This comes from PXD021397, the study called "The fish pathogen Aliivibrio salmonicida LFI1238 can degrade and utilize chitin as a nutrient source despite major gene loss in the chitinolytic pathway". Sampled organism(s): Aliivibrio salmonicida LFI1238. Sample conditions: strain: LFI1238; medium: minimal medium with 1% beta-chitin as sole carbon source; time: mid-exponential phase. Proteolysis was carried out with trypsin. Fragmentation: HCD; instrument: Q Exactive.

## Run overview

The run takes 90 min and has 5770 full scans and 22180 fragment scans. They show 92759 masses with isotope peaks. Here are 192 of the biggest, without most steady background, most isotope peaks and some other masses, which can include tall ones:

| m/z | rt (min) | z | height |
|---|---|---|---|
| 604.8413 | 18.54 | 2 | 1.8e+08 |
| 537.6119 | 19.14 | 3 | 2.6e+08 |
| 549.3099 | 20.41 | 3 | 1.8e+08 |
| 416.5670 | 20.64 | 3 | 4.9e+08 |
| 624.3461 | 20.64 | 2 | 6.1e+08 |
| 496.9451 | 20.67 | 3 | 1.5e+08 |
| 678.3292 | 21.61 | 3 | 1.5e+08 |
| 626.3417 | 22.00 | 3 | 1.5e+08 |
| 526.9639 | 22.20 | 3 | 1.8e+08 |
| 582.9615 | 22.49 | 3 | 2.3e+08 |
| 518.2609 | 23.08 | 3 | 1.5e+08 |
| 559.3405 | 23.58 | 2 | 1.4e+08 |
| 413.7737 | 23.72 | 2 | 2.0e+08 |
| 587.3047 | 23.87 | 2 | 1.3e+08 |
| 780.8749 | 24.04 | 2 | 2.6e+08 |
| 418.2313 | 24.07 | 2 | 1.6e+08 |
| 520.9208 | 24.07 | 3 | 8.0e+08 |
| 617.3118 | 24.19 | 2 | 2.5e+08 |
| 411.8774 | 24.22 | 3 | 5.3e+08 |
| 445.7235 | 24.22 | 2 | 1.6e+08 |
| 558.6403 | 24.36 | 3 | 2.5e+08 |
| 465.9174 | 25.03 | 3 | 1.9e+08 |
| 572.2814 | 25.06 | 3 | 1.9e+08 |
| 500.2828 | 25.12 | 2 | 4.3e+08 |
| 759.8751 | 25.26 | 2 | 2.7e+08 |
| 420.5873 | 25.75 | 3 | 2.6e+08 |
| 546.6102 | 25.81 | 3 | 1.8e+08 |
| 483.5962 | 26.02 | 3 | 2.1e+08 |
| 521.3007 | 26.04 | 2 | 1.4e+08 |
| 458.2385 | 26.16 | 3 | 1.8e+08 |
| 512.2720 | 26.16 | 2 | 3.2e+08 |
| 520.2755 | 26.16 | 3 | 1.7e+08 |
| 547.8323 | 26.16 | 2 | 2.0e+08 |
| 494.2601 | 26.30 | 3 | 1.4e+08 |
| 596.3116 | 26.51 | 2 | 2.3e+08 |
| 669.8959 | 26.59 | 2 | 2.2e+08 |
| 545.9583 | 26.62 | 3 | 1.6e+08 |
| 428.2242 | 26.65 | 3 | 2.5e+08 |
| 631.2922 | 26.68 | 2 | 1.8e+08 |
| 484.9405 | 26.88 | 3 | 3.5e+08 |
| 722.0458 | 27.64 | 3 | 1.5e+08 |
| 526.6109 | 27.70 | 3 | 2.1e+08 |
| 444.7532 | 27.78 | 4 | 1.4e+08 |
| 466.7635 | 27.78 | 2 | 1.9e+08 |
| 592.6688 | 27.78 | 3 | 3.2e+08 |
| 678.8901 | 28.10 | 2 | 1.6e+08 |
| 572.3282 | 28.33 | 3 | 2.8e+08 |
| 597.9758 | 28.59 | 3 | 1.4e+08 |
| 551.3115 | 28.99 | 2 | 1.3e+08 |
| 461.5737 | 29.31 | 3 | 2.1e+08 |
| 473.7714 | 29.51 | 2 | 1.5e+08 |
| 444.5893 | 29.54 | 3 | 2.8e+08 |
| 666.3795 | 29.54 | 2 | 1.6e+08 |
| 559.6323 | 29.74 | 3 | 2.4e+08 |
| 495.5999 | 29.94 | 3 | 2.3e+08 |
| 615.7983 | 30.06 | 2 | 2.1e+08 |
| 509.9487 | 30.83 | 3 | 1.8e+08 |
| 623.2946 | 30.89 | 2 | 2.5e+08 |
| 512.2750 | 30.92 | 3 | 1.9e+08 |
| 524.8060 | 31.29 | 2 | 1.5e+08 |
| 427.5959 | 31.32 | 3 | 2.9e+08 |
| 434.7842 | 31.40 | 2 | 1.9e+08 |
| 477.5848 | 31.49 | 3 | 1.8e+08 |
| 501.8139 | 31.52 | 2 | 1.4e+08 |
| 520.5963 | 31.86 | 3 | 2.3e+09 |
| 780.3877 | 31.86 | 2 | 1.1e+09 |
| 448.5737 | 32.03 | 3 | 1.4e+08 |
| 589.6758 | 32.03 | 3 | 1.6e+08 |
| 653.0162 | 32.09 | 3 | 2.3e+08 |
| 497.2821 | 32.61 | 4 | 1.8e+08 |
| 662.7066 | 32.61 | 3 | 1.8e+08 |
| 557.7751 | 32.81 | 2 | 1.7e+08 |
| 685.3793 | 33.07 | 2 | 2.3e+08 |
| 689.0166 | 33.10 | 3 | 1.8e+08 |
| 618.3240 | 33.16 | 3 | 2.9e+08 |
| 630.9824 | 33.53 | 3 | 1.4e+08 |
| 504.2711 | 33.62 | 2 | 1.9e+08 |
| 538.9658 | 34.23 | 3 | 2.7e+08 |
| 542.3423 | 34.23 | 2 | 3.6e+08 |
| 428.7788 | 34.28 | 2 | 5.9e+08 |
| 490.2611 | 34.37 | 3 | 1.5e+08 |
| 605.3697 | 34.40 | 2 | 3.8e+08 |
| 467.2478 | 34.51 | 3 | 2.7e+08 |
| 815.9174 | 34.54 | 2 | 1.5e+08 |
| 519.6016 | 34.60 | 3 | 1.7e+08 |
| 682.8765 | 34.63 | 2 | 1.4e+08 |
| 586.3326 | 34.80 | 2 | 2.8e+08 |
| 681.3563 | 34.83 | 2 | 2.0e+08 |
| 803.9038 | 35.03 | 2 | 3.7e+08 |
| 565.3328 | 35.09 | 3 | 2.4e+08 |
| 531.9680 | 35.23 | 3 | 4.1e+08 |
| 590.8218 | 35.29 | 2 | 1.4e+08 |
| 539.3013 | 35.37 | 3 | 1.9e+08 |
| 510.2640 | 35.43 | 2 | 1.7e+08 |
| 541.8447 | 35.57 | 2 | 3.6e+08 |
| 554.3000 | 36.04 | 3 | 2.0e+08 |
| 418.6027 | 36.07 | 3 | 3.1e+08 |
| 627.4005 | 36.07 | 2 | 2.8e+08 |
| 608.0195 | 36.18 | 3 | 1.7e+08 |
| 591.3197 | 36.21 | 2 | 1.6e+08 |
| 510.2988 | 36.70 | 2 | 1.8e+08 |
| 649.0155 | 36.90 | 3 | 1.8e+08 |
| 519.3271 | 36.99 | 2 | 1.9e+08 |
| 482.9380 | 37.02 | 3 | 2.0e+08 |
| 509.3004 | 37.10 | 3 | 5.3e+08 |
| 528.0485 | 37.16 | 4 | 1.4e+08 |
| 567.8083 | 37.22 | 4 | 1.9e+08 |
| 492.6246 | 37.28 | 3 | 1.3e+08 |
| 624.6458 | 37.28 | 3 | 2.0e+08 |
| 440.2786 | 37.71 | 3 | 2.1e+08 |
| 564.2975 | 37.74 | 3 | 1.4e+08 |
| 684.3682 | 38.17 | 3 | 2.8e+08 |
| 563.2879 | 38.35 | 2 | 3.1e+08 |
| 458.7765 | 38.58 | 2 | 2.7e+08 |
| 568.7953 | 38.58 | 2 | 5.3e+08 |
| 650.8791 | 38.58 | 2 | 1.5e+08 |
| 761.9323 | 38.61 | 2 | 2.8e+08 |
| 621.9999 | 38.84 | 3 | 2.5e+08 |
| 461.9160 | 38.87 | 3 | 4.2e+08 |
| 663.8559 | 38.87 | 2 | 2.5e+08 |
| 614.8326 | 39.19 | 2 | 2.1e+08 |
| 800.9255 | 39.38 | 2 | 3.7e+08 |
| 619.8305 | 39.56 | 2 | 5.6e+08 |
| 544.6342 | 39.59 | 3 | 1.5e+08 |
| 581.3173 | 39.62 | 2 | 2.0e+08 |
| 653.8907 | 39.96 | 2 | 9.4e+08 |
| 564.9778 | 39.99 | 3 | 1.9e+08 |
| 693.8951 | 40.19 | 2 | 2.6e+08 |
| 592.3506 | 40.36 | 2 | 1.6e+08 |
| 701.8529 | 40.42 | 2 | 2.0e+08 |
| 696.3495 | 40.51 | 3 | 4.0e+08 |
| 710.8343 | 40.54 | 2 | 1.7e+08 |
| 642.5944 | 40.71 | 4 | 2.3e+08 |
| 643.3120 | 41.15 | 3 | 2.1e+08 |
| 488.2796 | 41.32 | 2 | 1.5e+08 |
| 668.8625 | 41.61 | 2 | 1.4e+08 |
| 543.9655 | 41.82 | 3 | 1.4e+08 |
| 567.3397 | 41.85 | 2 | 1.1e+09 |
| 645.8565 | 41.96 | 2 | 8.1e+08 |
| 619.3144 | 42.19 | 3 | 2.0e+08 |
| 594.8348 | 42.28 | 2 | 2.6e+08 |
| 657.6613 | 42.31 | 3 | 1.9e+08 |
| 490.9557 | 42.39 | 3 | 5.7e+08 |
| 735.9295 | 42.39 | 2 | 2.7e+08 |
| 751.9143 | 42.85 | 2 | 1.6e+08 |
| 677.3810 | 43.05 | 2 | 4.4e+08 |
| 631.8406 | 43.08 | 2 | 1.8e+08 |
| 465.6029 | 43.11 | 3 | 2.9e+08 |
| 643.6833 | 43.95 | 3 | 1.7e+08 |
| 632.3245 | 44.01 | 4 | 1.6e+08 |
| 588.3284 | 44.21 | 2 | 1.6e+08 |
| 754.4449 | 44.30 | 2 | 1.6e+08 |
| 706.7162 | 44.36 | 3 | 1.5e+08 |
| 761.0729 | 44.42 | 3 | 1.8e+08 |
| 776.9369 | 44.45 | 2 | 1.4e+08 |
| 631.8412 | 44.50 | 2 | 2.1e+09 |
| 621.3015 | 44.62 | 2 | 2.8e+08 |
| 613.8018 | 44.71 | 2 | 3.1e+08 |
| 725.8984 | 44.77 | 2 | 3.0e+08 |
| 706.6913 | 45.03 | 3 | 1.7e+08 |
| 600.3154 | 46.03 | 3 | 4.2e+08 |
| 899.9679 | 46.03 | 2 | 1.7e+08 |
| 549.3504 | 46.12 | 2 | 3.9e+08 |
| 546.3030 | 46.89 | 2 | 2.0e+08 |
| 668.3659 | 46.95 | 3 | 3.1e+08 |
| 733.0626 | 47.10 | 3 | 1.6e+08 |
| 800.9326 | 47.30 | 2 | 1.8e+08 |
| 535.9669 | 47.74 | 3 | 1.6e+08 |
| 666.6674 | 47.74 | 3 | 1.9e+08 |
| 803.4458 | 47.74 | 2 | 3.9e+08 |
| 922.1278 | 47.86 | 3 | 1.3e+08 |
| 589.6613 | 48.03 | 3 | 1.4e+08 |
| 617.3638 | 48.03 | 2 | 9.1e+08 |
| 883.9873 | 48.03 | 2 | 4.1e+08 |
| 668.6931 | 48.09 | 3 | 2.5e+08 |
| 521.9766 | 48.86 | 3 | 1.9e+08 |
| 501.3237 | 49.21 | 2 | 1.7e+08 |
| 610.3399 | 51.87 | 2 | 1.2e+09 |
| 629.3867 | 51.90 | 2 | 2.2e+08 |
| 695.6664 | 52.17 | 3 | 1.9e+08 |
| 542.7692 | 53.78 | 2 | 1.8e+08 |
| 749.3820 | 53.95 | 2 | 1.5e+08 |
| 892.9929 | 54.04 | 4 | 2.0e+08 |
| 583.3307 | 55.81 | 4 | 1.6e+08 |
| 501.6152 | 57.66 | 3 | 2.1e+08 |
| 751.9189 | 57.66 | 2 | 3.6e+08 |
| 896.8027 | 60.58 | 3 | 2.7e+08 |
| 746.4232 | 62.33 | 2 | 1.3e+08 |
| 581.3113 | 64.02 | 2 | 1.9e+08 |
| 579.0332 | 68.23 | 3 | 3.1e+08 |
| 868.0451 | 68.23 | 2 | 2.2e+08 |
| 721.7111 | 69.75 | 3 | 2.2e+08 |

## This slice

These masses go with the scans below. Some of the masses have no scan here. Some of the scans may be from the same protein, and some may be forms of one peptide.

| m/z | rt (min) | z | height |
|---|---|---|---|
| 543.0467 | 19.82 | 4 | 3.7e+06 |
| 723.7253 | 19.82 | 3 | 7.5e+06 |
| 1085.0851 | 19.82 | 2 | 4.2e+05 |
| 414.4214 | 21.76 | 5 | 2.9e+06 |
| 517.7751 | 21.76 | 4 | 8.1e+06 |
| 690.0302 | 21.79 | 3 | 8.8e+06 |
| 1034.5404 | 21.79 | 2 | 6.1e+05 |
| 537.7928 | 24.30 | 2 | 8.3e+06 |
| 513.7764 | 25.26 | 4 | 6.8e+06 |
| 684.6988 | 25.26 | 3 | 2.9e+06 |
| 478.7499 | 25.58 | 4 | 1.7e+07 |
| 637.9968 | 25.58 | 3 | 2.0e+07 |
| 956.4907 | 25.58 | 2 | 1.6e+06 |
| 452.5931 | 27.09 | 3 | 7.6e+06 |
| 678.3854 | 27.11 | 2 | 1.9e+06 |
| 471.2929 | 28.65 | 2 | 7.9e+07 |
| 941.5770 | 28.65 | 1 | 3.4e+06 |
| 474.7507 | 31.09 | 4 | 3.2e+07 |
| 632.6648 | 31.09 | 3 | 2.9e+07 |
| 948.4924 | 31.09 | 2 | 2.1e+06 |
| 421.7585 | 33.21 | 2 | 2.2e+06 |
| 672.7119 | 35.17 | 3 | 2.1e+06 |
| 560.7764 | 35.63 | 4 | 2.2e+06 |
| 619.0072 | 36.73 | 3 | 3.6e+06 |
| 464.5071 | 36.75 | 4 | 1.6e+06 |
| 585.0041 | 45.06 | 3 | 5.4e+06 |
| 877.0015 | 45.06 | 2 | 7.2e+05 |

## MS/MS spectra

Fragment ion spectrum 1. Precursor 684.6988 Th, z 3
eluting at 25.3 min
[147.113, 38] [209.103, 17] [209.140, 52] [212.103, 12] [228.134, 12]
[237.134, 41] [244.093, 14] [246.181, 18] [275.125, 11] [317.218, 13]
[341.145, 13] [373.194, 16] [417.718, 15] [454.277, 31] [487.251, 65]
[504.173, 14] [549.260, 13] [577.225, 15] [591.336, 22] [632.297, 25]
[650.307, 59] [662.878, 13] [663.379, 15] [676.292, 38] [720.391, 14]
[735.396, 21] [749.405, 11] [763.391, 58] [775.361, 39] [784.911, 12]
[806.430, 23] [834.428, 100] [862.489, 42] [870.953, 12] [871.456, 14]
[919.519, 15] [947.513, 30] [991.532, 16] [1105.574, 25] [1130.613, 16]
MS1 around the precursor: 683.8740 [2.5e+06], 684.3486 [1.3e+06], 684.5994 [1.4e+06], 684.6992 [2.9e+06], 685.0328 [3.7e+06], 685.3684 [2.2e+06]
Proposed peptide: RNMFTIALNEGTLHHAVK (secure, 99%)
Source protein: Small ribosomal subunit protein uS5 (rpsE, B6EPU2)
Ions assigned:
y1: 147.113
y2: 246.181
y3: 317.218
y4: 454.277
y5: 591.336
y8: 862.489
y9: 991.532
y10: 1105.574
b4: 549.260
b5: 650.307
b6: 763.391
b7: 834.428
b7++: 417.718
b8: 947.513
b5-H2O: 632.297
b6-H2O++: 373.194
a6: 735.396
a7: 806.430
a8: 919.519
HA internal: 209.103
LN internal: 228.134
NE internal: 244.093
HH internal: 275.125

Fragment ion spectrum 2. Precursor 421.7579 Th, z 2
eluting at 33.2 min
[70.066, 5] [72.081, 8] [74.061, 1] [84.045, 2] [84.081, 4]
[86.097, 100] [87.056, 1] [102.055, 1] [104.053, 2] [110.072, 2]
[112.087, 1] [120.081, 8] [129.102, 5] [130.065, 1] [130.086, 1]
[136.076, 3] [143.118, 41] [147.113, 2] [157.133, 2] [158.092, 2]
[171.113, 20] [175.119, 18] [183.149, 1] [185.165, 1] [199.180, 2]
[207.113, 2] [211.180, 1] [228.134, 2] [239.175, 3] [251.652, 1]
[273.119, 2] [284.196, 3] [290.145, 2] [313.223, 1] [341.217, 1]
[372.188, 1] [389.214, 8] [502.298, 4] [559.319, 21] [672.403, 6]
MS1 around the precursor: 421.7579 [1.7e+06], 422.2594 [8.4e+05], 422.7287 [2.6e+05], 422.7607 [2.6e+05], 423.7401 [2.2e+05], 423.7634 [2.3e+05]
Proposed peptide: GLLGIVDR (secure, 99%)
Source protein: ABC-type glycine betaine transport system,substrate binding domain (VSAL_II0181, B6EQG3)
Ions assigned:
y1: 175.119
y2: 290.145
y3: 389.214
y4: 502.298
y4++: 251.652
y5: 559.319
y6: 672.403
b2: 171.113
b3: 284.196
b4: 341.217
y1-NH3: 158.092
y2-NH3: 273.119
y3-NH3: 372.188
a2: 143.118
a4: 313.223
V immonium: 72.081
L/I immonium: 86.097
R-NH3 immonium: 112.087

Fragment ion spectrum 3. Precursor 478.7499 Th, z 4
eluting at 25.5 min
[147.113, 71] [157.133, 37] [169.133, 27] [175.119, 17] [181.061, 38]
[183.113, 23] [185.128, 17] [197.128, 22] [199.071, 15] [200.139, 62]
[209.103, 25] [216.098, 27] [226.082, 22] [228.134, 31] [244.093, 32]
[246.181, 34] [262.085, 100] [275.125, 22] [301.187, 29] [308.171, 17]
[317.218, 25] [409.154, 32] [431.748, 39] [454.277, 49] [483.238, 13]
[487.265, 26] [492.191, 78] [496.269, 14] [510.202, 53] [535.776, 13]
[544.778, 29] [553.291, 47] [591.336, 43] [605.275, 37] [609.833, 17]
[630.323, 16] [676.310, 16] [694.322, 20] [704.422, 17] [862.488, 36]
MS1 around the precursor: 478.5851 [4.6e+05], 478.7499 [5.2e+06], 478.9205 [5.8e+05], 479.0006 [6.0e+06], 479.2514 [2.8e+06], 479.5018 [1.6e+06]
Against scan 1, the neutral mass is about 140.10 Da lighter. Shared peaks include scan 1's y1, y2, y3, y4, y5 and y8. Moved by the same mass: scan 1's b4 to 409.154 (b3 here), b5 to 510.202 (b4 here), b7 to 694.322 (b6 here).
Proposed peptide: NM(+15.99)FTIALNEGTLHHAVK (secure, 99%)
Source protein: Small ribosomal subunit protein uS5 (rpsE, B6EPU2)
Ions assigned:
y1: 147.113
y2: 246.181
y3: 317.218
y4: 454.277
y5: 591.336
y6: 704.422
y8: 862.488
y8++: 431.748
y9++: 496.269
y10++: 553.291
y11++: 609.833
b2: 262.085
b3: 409.154
b4: 510.202
b6: 694.322
y9-H2O++: 487.265
y10-NH3++: 544.778
b4-H2O: 492.191
b5-H2O: 605.275
b6-CH4SO: 630.323
b6-H2O: 676.310
IA-CO internal: 157.133
IA internal: 185.128
LN-CO internal: 200.139
HA internal: 209.103
NE-CO internal: 216.098
NE-H2O internal: 226.082
LN internal: 228.134
NE internal: 244.093
HH internal: 275.125
HAV internal: 308.171

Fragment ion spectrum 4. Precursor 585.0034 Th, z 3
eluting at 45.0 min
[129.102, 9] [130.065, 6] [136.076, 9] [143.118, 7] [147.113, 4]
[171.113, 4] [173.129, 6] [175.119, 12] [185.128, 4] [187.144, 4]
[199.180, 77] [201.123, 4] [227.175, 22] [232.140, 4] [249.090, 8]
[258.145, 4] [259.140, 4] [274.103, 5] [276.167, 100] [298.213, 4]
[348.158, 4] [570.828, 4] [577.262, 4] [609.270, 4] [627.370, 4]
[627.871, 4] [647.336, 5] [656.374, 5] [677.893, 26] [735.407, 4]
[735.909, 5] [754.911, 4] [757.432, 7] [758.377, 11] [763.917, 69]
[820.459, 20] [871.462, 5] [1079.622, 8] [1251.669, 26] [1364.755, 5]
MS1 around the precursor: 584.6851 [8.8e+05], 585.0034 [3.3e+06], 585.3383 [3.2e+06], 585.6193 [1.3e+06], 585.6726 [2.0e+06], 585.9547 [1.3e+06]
Proposed peptide: LLGDTLLRLPGVNDTR (secure, 99%)
Source protein: Leucine-responsive regulatory protein (lrp, B6ENN1)
Ions assigned:
y1: 175.119
y2: 276.167
y7: 758.377
y8: 871.462
y10++: 570.828
y11++: 627.370
y12++: 677.893
y13++: 735.407
y14++: 763.917
y15++: 820.459
b2: 227.175
y2-NH3: 259.140
y14-H2O++: 754.911
a2: 199.180
LG-CO internal: 143.118
LG internal: 171.113
GDT internal: 274.103
y11++ isotope: 627.871
y13++ isotope: 735.909

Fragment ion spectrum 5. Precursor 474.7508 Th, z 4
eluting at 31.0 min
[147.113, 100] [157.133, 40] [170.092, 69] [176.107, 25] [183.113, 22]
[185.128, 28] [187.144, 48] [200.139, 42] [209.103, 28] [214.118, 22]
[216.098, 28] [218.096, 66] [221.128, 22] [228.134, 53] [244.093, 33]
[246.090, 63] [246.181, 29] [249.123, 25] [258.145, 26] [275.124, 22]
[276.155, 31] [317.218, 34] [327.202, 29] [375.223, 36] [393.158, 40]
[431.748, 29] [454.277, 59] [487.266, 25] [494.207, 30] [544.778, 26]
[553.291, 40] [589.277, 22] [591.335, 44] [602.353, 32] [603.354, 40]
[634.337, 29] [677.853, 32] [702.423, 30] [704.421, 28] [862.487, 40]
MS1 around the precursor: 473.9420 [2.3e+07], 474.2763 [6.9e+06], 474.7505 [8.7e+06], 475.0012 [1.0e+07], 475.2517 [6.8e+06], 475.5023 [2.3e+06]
Against scan 3, the neutral mass is about 16.00 Da lighter. The peaks in common include scan 3's y2, y3, y4, y5, y6, y8, y8++ and y10++. Moved by the same mass: that scan's b2 to 246.090, b3 to 393.158, b4 to 494.207.
Proposed peptide: NMFTIALNEGTLHHAVK (secure, 99%)
Source protein: Small ribosomal subunit protein uS5 (rpsE, B6EPU2)
Ions assigned:
y1: 147.113
y2: 246.181
y3: 317.218
y4: 454.277
y5: 591.335
y6: 704.421
y8: 862.487
y8++: 431.748
y10++: 553.291
b2: 246.090
b3: 393.158
b4: 494.207
y9-H2O++: 487.266
y10-NH3++: 544.778
b5-H2O: 589.277
a2: 218.096
IA-CO internal: 157.133
IA internal: 185.128
LN-CO internal: 200.139
HA internal: 209.103
NE-CO internal: 216.098
FT-CO internal: 221.128
LN internal: 228.134
NE internal: 244.093
FT internal: 249.123
HH internal: 275.124

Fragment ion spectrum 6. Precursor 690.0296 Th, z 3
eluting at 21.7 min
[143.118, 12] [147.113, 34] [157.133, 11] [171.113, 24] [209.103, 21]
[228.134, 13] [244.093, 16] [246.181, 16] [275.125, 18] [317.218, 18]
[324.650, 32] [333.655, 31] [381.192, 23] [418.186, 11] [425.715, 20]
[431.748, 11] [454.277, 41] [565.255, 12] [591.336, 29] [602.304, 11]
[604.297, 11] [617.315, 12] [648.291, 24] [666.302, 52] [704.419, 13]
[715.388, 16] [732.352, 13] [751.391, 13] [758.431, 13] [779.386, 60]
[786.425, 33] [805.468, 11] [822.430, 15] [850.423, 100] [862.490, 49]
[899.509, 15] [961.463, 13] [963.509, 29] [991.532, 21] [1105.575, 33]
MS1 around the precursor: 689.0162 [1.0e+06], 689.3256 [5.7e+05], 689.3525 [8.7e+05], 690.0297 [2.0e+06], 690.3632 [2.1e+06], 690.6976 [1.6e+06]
Against scan 1, the neutral mass is about 15.99 Da heavier. Shared peaks include scan 1's y1, y2, y3, y4, y5, y8, y9 and y10. Moved by the same mass, divided by the ion's charge: that scan's b4 to 565.255, b5 to 666.302, b6 to 779.386, b7 to 850.423, b7++ to 425.715.
Proposed peptide: RNM(+15.99)FTIALNEGTLHHAVK (secure, 99%)
Source protein: Small ribosomal subunit protein uS5 (rpsE, B6EPU2)
Ions assigned:
y1: 147.113
y2: 246.181
y3: 317.218
y4: 454.277
y5: 591.336
y6: 704.419
y7: 805.468
y8: 862.490
y8++: 431.748
y9: 991.532
y10: 1105.575
b3: 418.186
b4: 565.255
b5: 666.302
b5++: 333.655
b6: 779.386
b7: 850.423
b7++: 425.715
b8: 963.509
b5-CH4SO: 602.304
b5-H2O: 648.291
b5-H2O++: 324.650
b6-CH4SO: 715.388
b6-H2O++: 381.192
b7-CH4SO: 786.425
b8-CH4SO: 899.509
a6: 751.391
a7: 822.430
AV-CO internal: 143.118
AV internal: 171.113
HA internal: 209.103
LN internal: 228.134
NE internal: 244.093
HH internal: 275.125

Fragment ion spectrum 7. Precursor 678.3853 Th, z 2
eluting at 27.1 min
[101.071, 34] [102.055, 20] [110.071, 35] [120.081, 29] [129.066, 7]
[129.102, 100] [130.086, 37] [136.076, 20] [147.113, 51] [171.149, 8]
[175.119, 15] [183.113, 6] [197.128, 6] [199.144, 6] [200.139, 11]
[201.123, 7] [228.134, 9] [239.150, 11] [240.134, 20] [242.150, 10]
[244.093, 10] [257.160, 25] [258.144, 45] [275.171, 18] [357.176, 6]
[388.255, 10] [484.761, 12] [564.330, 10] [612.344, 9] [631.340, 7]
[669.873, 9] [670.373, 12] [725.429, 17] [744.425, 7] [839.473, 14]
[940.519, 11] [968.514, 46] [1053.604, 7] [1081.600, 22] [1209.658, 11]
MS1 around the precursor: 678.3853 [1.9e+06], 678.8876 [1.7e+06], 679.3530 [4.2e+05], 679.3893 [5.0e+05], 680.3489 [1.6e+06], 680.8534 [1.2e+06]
Proposed peptide: IDRNILNELQK (secure, 99%)
Source protein: Leucine-responsive regulatory protein (lrp, B6ENN1)
Ions assigned:
y1: 147.113
y2: 275.171
y3: 388.255
y5: 631.340
y6: 744.425
y9++: 564.330
b5: 612.344
b6: 725.429
b7: 839.473
b8: 968.514
b8++: 484.761
b9: 1081.600
b10: 1209.658
y1-H2O: 129.102
y1-NH3: 130.086
y2-H2O: 257.160
y2-NH3: 258.144
a2: 201.123
a8: 940.519
a9: 1053.604
precursor-NH3++: 669.873
NI-CO internal: 200.139
NI internal: 228.134
LQ internal: 242.150
NE internal: 244.093
LNE internal: 357.176
Q immonium: 101.071
E immonium: 102.055
precursor-NH3++ isotope: 670.373

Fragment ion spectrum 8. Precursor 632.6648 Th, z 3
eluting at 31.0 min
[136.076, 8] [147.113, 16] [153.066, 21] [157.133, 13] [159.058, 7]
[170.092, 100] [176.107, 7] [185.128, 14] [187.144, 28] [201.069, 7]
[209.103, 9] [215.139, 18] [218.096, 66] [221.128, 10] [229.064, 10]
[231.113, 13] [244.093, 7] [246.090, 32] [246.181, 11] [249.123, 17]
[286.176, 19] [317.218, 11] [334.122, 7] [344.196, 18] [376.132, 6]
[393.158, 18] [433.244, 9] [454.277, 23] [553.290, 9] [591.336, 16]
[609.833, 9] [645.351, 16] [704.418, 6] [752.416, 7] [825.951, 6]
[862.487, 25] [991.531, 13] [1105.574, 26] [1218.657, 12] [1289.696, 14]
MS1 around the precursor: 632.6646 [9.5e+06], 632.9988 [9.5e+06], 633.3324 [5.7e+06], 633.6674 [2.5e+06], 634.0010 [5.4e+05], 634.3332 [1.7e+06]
The same neutral mass as scan 5, at another charge and at about the same time. The peaks in common include scan 5's y1, y2, y3, y4, y5, y6, y8 and y10++.
Proposed peptide: NMFTIALNEGTLHHAVK (secure, 99%)
Source protein: Small ribosomal subunit protein uS5 (rpsE, B6EPU2)
Ions assigned:
y1: 147.113
y2: 246.181
y3: 317.218
y4: 454.277
y5: 591.336
y6: 704.418
y8: 862.487
y9: 991.531
y10: 1105.574
y10++: 553.290
y11: 1218.657
y11++: 609.833
y12: 1289.696
y12++: 645.351
y14++: 752.416
y15++: 825.951
b2: 246.090
b3: 393.158
y6-NH3++: 344.196
b2-NH3: 229.064
b3-NH3: 376.132
a2: 218.096
IA-CO internal: 157.133
IA internal: 185.128
TI-CO internal: 187.144
HA internal: 209.103
TI internal: 215.139
FT-CO internal: 221.128
FT-H2O internal: 231.113
NE internal: 244.093
FT internal: 249.123
TIA internal: 286.176
FTIA internal: 433.244

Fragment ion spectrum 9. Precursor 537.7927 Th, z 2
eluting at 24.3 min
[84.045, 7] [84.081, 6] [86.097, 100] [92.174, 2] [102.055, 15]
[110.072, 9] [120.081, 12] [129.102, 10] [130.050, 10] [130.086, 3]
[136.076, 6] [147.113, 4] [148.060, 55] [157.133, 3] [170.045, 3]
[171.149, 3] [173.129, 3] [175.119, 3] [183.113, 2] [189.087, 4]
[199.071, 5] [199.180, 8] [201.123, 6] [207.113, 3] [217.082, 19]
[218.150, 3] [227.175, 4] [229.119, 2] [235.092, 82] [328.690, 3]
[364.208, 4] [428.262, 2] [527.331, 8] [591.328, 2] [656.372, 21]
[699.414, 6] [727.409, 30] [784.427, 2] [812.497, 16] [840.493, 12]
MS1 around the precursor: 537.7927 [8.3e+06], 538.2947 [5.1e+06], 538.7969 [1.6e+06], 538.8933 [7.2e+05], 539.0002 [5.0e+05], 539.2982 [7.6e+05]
Proposed peptide: RGLTVEAISE (secure, 99%)
Source protein: Small ribosomal subunit protein uS5 (rpsE, B6EPU2)
Ions assigned:
y1: 148.060
y2: 235.092
b4: 428.262
b5: 527.331
b6: 656.372
b6++: 328.690
b7: 727.409
b7++: 364.208
b8: 840.493
y1-H2O: 130.050
y2-H2O: 217.082
a7: 699.414
a8: 812.497
TV-CO internal: 173.129
TV-H2O internal: 183.113
TV internal: 201.123
VE internal: 229.119
E-H2O immonium: 84.045
L/I immonium: 86.097
E immonium: 102.055

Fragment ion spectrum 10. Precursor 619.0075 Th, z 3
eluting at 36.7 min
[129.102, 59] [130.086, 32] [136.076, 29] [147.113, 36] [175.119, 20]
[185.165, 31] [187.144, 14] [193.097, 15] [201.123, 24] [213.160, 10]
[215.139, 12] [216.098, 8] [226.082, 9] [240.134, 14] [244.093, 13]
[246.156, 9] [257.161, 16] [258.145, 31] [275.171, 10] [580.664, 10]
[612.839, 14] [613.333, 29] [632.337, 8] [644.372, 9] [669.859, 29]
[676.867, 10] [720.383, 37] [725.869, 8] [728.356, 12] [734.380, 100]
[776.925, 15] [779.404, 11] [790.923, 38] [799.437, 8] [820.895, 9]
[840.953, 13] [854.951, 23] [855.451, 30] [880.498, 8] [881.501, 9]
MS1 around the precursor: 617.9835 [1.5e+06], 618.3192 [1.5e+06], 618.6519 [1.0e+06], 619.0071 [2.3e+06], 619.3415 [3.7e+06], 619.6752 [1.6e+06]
Against scan 7, the neutral mass is about 499.24 Da heavier. Shared peaks include scan 7's y1 and y2. Shifted by that mass, divided by the ion's charge: scan 7's b8++ to 734.380 (b12++ here).
Proposed peptide: DLDRIDRNILNELQK (secure, 99%)
Source protein: Leucine-responsive regulatory protein (lrp, B6ENN1)
Ions assigned:
y1: 147.113
y2: 275.171
y14+++: 580.664
b5: 613.333
b6: 728.356
b10++: 612.839
b11++: 669.859
b12++: 734.380
b13++: 790.923
b14++: 854.951
y1-H2O: 129.102
y1-NH3: 130.086
y2-H2O: 257.161
y2-NH3: 258.145
b12-NH3++: 725.869
a2: 201.123
NE-CO internal: 216.098
NE-H2O internal: 226.082
NE internal: 244.093
b14++ isotope: 855.451

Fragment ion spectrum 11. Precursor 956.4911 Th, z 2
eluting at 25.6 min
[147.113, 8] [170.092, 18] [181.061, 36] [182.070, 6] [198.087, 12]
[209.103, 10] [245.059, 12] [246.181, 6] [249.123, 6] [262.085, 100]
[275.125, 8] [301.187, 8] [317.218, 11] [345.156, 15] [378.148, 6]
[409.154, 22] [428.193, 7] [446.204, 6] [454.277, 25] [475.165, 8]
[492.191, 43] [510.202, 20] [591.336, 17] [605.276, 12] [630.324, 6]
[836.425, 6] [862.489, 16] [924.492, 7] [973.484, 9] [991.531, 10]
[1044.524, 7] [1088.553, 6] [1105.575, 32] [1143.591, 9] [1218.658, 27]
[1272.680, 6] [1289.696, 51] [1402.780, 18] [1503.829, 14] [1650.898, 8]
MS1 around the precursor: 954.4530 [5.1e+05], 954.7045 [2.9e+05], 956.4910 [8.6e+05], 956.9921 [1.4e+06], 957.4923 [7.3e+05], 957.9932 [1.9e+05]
Same neutral mass as scan 3, in a different charge state and at about the same time. Recurring here: that scan's b3, b4, y1, y2, y3, y4, y5 and y8.
Proposed peptide: NM(+15.99)FTIALNEGTLHHAVK (secure, 99%)
Source protein: Small ribosomal subunit protein uS5 (rpsE, B6EPU2)
Ions assigned:
y1: 147.113
y2: 246.181
y3: 317.218
y4: 454.277
y5: 591.336
y8: 862.489
y9: 991.531
y10: 1105.575
y11: 1218.658
y12: 1289.696
y13: 1402.780
y14: 1503.829
y15: 1650.898
b2: 262.085
b3: 409.154
b4: 510.202
y10-NH3: 1088.553
y12-NH3: 1272.680
b2-CH4SO: 198.087
b2-NH3: 245.059
b3-CH4SO: 345.156
b4-CH4SO: 446.204
b4-H2O: 492.191
b5-H2O: 605.276
b6-CH4SO: 630.324
precursor-CH4SO++: 924.492
HA internal: 209.103
FT internal: 249.123
HH internal: 275.125

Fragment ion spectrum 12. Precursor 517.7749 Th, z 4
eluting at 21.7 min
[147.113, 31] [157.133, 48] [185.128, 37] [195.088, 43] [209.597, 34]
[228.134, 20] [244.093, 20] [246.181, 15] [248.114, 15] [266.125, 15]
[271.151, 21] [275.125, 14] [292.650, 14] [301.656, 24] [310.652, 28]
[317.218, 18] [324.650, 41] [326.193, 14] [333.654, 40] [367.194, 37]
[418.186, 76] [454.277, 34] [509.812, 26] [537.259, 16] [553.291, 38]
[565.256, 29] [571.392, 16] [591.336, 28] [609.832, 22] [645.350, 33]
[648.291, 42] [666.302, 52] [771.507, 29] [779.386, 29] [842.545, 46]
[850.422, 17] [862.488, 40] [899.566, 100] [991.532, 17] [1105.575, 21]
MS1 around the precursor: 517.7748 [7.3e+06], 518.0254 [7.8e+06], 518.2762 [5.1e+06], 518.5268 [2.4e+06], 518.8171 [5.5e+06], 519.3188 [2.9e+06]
Same neutral mass as scan 6, at another charge and at about the same time. Recurring here: scan 6's y1, y2, y3, y4, y5, y8, y9 and y10.
Proposed peptide: RNM(+15.99)FTIALNEGTLHHAVK (secure, 99%)
Source protein: Small ribosomal subunit protein uS5 (rpsE, B6EPU2)
Ions assigned:
y1: 147.113
y2: 246.181
y3: 317.218
y4: 454.277
y5: 591.336
y8: 862.488
y9: 991.532
y10: 1105.575
y10++: 553.291
y11++: 609.832
y12++: 645.350
b2: 271.151
b3: 418.186
b3++: 209.597
b4: 565.256
b5: 666.302
b5++: 333.654
b6: 779.386
b7: 850.422
b5-H2O: 648.291
b5-H2O++: 324.650
a4: 537.259
IA-CO internal: 157.133
IA internal: 185.128
LN internal: 228.134
NE internal: 244.093
HH internal: 275.125

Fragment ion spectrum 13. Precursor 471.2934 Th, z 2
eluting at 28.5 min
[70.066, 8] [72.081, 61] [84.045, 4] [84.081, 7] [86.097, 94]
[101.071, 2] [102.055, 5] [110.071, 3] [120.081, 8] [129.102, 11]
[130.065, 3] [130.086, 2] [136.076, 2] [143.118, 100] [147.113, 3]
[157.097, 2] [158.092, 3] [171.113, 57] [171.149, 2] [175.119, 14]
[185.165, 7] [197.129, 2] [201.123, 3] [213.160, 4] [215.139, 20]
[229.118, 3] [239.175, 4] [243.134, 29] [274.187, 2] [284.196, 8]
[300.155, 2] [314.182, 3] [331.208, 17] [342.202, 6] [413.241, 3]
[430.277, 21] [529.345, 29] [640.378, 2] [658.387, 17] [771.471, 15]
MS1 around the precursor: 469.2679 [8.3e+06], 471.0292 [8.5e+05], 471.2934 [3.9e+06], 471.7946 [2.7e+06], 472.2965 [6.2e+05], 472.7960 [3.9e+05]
Proposed peptide: AVLEVVGVR (secure, 99%)
Source protein: Small ribosomal subunit protein uS5 (rpsE, B6EPU2)
Ions assigned:
y1: 175.119
y2: 274.187
y3: 331.208
y4: 430.277
y5: 529.345
y6: 658.387
y7: 771.471
b2: 171.113
b3: 284.196
b4: 413.241
y1-NH3: 158.092
y3-NH3: 314.182
y6-H2O: 640.378
a2: 143.118
VG-CO internal: 129.102
VG internal: 157.097
VL-CO internal: 185.165
EV-CO internal: 201.123
VL internal: 213.160
LE-CO internal: 215.139
EV internal: 229.118
LE internal: 243.134
VLE internal: 342.202
V immonium: 72.081
E-H2O immonium: 84.045
L/I immonium: 86.097
E immonium: 102.055

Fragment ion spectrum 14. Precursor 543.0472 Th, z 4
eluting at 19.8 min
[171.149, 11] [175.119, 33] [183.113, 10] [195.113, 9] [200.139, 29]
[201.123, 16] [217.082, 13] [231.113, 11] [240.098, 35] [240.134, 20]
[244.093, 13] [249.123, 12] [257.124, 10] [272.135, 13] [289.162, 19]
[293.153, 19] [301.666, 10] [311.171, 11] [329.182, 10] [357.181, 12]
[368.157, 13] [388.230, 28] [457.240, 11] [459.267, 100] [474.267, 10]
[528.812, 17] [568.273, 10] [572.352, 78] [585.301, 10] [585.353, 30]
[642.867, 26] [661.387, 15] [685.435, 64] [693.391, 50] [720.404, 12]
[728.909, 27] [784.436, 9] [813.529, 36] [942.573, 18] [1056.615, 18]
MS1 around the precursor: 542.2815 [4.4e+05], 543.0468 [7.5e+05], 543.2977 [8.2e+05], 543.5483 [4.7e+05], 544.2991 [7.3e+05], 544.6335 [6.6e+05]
Proposed peptide: AKEQQQATDLNEKLIAVNR (secure, 99%)
Source protein: Small ribosomal subunit protein uS5 (rpsE, B6EPU2)
Ions assigned:
y1: 175.119
y2: 289.162
y3: 388.230
y4: 459.267
y5: 572.352
y6: 685.435
y7: 813.529
y8: 942.573
y9: 1056.615
y9++: 528.812
y10++: 585.353
y11++: 642.867
y12++: 693.391
y13++: 728.909
b2: 200.139
b3: 329.182
b4: 457.240
b5: 585.301
b5++: 293.153
b6++: 357.181
y2-NH3: 272.135
b2-NH3: 183.113
b3-H2O: 311.171
b5-NH3: 568.273
TD internal: 217.082
NE internal: 244.093
QQ internal: 257.124

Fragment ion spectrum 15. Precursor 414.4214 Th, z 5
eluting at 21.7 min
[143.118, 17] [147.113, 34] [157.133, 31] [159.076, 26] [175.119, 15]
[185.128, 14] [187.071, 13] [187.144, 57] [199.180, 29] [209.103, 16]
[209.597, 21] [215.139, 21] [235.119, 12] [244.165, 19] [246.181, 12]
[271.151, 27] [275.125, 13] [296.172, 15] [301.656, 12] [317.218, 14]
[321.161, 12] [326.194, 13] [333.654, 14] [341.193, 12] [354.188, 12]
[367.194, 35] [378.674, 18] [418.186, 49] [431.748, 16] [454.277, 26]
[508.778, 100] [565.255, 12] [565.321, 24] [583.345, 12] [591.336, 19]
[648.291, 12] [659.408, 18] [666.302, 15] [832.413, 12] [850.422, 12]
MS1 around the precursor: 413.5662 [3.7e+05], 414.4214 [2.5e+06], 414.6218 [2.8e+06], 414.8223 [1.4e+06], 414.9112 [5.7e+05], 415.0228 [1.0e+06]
The same neutral mass as scan 12, at another charge and at about the same time. The peaks in common include scan 12's b5, b5++, b7, y1, y2, y3, y4 and y5.
Proposed peptide: RNM(+15.99)FTIALNEGTLHHAVK (secure, 99%)
Source protein: Small ribosomal subunit protein uS5 (rpsE, B6EPU2)
Ions assigned:
y1: 147.113
y2: 246.181
y3: 317.218
y4: 454.277
y5: 591.336
y5++: 296.172
y8++: 431.748
b2: 271.151
b3: 418.186
b3++: 209.597
b4: 565.255
b5: 666.302
b5++: 333.654
b7: 850.422
b3-CH4SO: 354.188
b5-H2O: 648.291
b7-H2O: 832.413

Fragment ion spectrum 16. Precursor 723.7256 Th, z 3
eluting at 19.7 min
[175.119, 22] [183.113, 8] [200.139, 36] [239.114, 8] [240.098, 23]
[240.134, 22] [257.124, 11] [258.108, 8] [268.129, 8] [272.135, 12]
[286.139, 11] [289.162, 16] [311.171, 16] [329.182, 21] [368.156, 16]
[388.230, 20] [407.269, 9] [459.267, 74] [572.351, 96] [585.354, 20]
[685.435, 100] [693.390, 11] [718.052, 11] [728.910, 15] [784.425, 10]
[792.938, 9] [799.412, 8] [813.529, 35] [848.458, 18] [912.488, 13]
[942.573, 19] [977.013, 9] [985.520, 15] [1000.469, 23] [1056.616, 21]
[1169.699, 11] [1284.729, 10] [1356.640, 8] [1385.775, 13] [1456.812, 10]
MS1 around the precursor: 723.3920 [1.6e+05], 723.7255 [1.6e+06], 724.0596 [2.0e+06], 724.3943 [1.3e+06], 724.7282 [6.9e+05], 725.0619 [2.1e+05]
Same neutral mass as scan 14, in a different charge state and at about the same time. Shared peaks include scan 14's y5, y6, y7, y8, y9, y10++, y12++ and y13++.
Proposed peptide: AKEQQQATDLNEKLIAVNR (secure, 99%)
Source protein: Small ribosomal subunit protein uS5 (rpsE, B6EPU2)
Ions assigned:
y1: 175.119
y2: 289.162
y3: 388.230
y4: 459.267
y5: 572.351
y6: 685.435
y7: 813.529
y7++: 407.269
y8: 942.573
y9: 1056.616
y10: 1169.699
y10++: 585.354
y11: 1284.729
y12: 1385.775
y12++: 693.390
y13: 1456.812
y13++: 728.910
y14++: 792.938
y17++: 985.520
b2: 200.139
b3: 329.182
b9: 1000.469
b12: 1356.640
b14++: 799.412
y2-NH3: 272.135
y14-NH3++: 784.425
y15-NH3++: 848.458
y16-NH3++: 912.488
y17-NH3++: 977.013
b2-NH3: 183.113
b3-H2O: 311.171
precursor-NH3+++: 718.052
EQ-H2O internal: 240.098
QQ internal: 257.124
EQ internal: 258.108

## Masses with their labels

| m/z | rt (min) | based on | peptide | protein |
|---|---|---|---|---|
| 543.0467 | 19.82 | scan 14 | AKEQQQATDLNEKLIAVNR | rpsE |
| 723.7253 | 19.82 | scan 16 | AKEQQQATDLNEKLIAVNR | rpsE |
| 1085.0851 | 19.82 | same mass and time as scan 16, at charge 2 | AKEQQQATDLNEKLIAVNR | rpsE |
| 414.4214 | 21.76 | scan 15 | RNM(+15.99)FTIALNEGTLHHAVK | rpsE |
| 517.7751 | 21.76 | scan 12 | RNM(+15.99)FTIALNEGTLHHAVK | rpsE |
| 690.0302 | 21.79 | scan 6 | RNM(+15.99)FTIALNEGTLHHAVK | rpsE |
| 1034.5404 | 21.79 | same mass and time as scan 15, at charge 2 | RNM(+15.99)FTIALNEGTLHHAVK | rpsE |
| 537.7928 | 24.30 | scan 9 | RGLTVEAISE | rpsE |
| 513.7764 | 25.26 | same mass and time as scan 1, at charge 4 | RNMFTIALNEGTLHHAVK | rpsE |
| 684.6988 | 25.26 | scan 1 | RNMFTIALNEGTLHHAVK | rpsE |
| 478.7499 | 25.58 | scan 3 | NM(+15.99)FTIALNEGTLHHAVK | rpsE |
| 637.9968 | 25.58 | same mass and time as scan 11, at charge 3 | NM(+15.99)FTIALNEGTLHHAVK | rpsE |
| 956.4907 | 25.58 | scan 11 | NM(+15.99)FTIALNEGTLHHAVK | rpsE |
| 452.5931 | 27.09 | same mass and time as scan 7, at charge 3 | IDRNILNELQK | lrp |
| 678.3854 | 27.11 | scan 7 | IDRNILNELQK | lrp |
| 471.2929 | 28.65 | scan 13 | AVLEVVGVR | rpsE |
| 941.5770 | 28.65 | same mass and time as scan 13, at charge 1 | AVLEVVGVR | rpsE |
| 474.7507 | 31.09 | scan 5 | NMFTIALNEGTLHHAVK | rpsE |
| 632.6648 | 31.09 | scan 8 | NMFTIALNEGTLHHAVK | rpsE |
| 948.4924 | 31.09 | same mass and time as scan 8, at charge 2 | NMFTIALNEGTLHHAVK | rpsE |
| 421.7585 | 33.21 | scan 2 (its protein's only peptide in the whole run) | GLLGIVDR | ABC-type glycine betaine transport system,substrate binding domain (B6EQG3) (rests on one peptide) |
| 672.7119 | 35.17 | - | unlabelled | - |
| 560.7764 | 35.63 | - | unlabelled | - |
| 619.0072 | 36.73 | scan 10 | DLDRIDRNILNELQK | lrp |
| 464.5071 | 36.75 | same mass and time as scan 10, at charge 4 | DLDRIDRNILNELQK | lrp |
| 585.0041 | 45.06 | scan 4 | LLGDTLLRLPGVNDTR | lrp |
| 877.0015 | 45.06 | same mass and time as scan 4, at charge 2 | LLGDTLLRLPGVNDTR | lrp |

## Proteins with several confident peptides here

- Scans 1, 3, 5, 6, 8, 9, 11, 12, 13, 14, 15 and 16: 5 peptides of Small ribosomal subunit protein uS5 (rpsE, B6EPU2). These scans cover residues 2-20, 69-86, 113-121 and 157-166 of its 166 residues.
- Scans 4, 7 and 10: 3 peptides of Leucine-responsive regulatory protein (lrp, B6ENN1). These scans cover residues 10-24 and 129-144 of its 163 residues.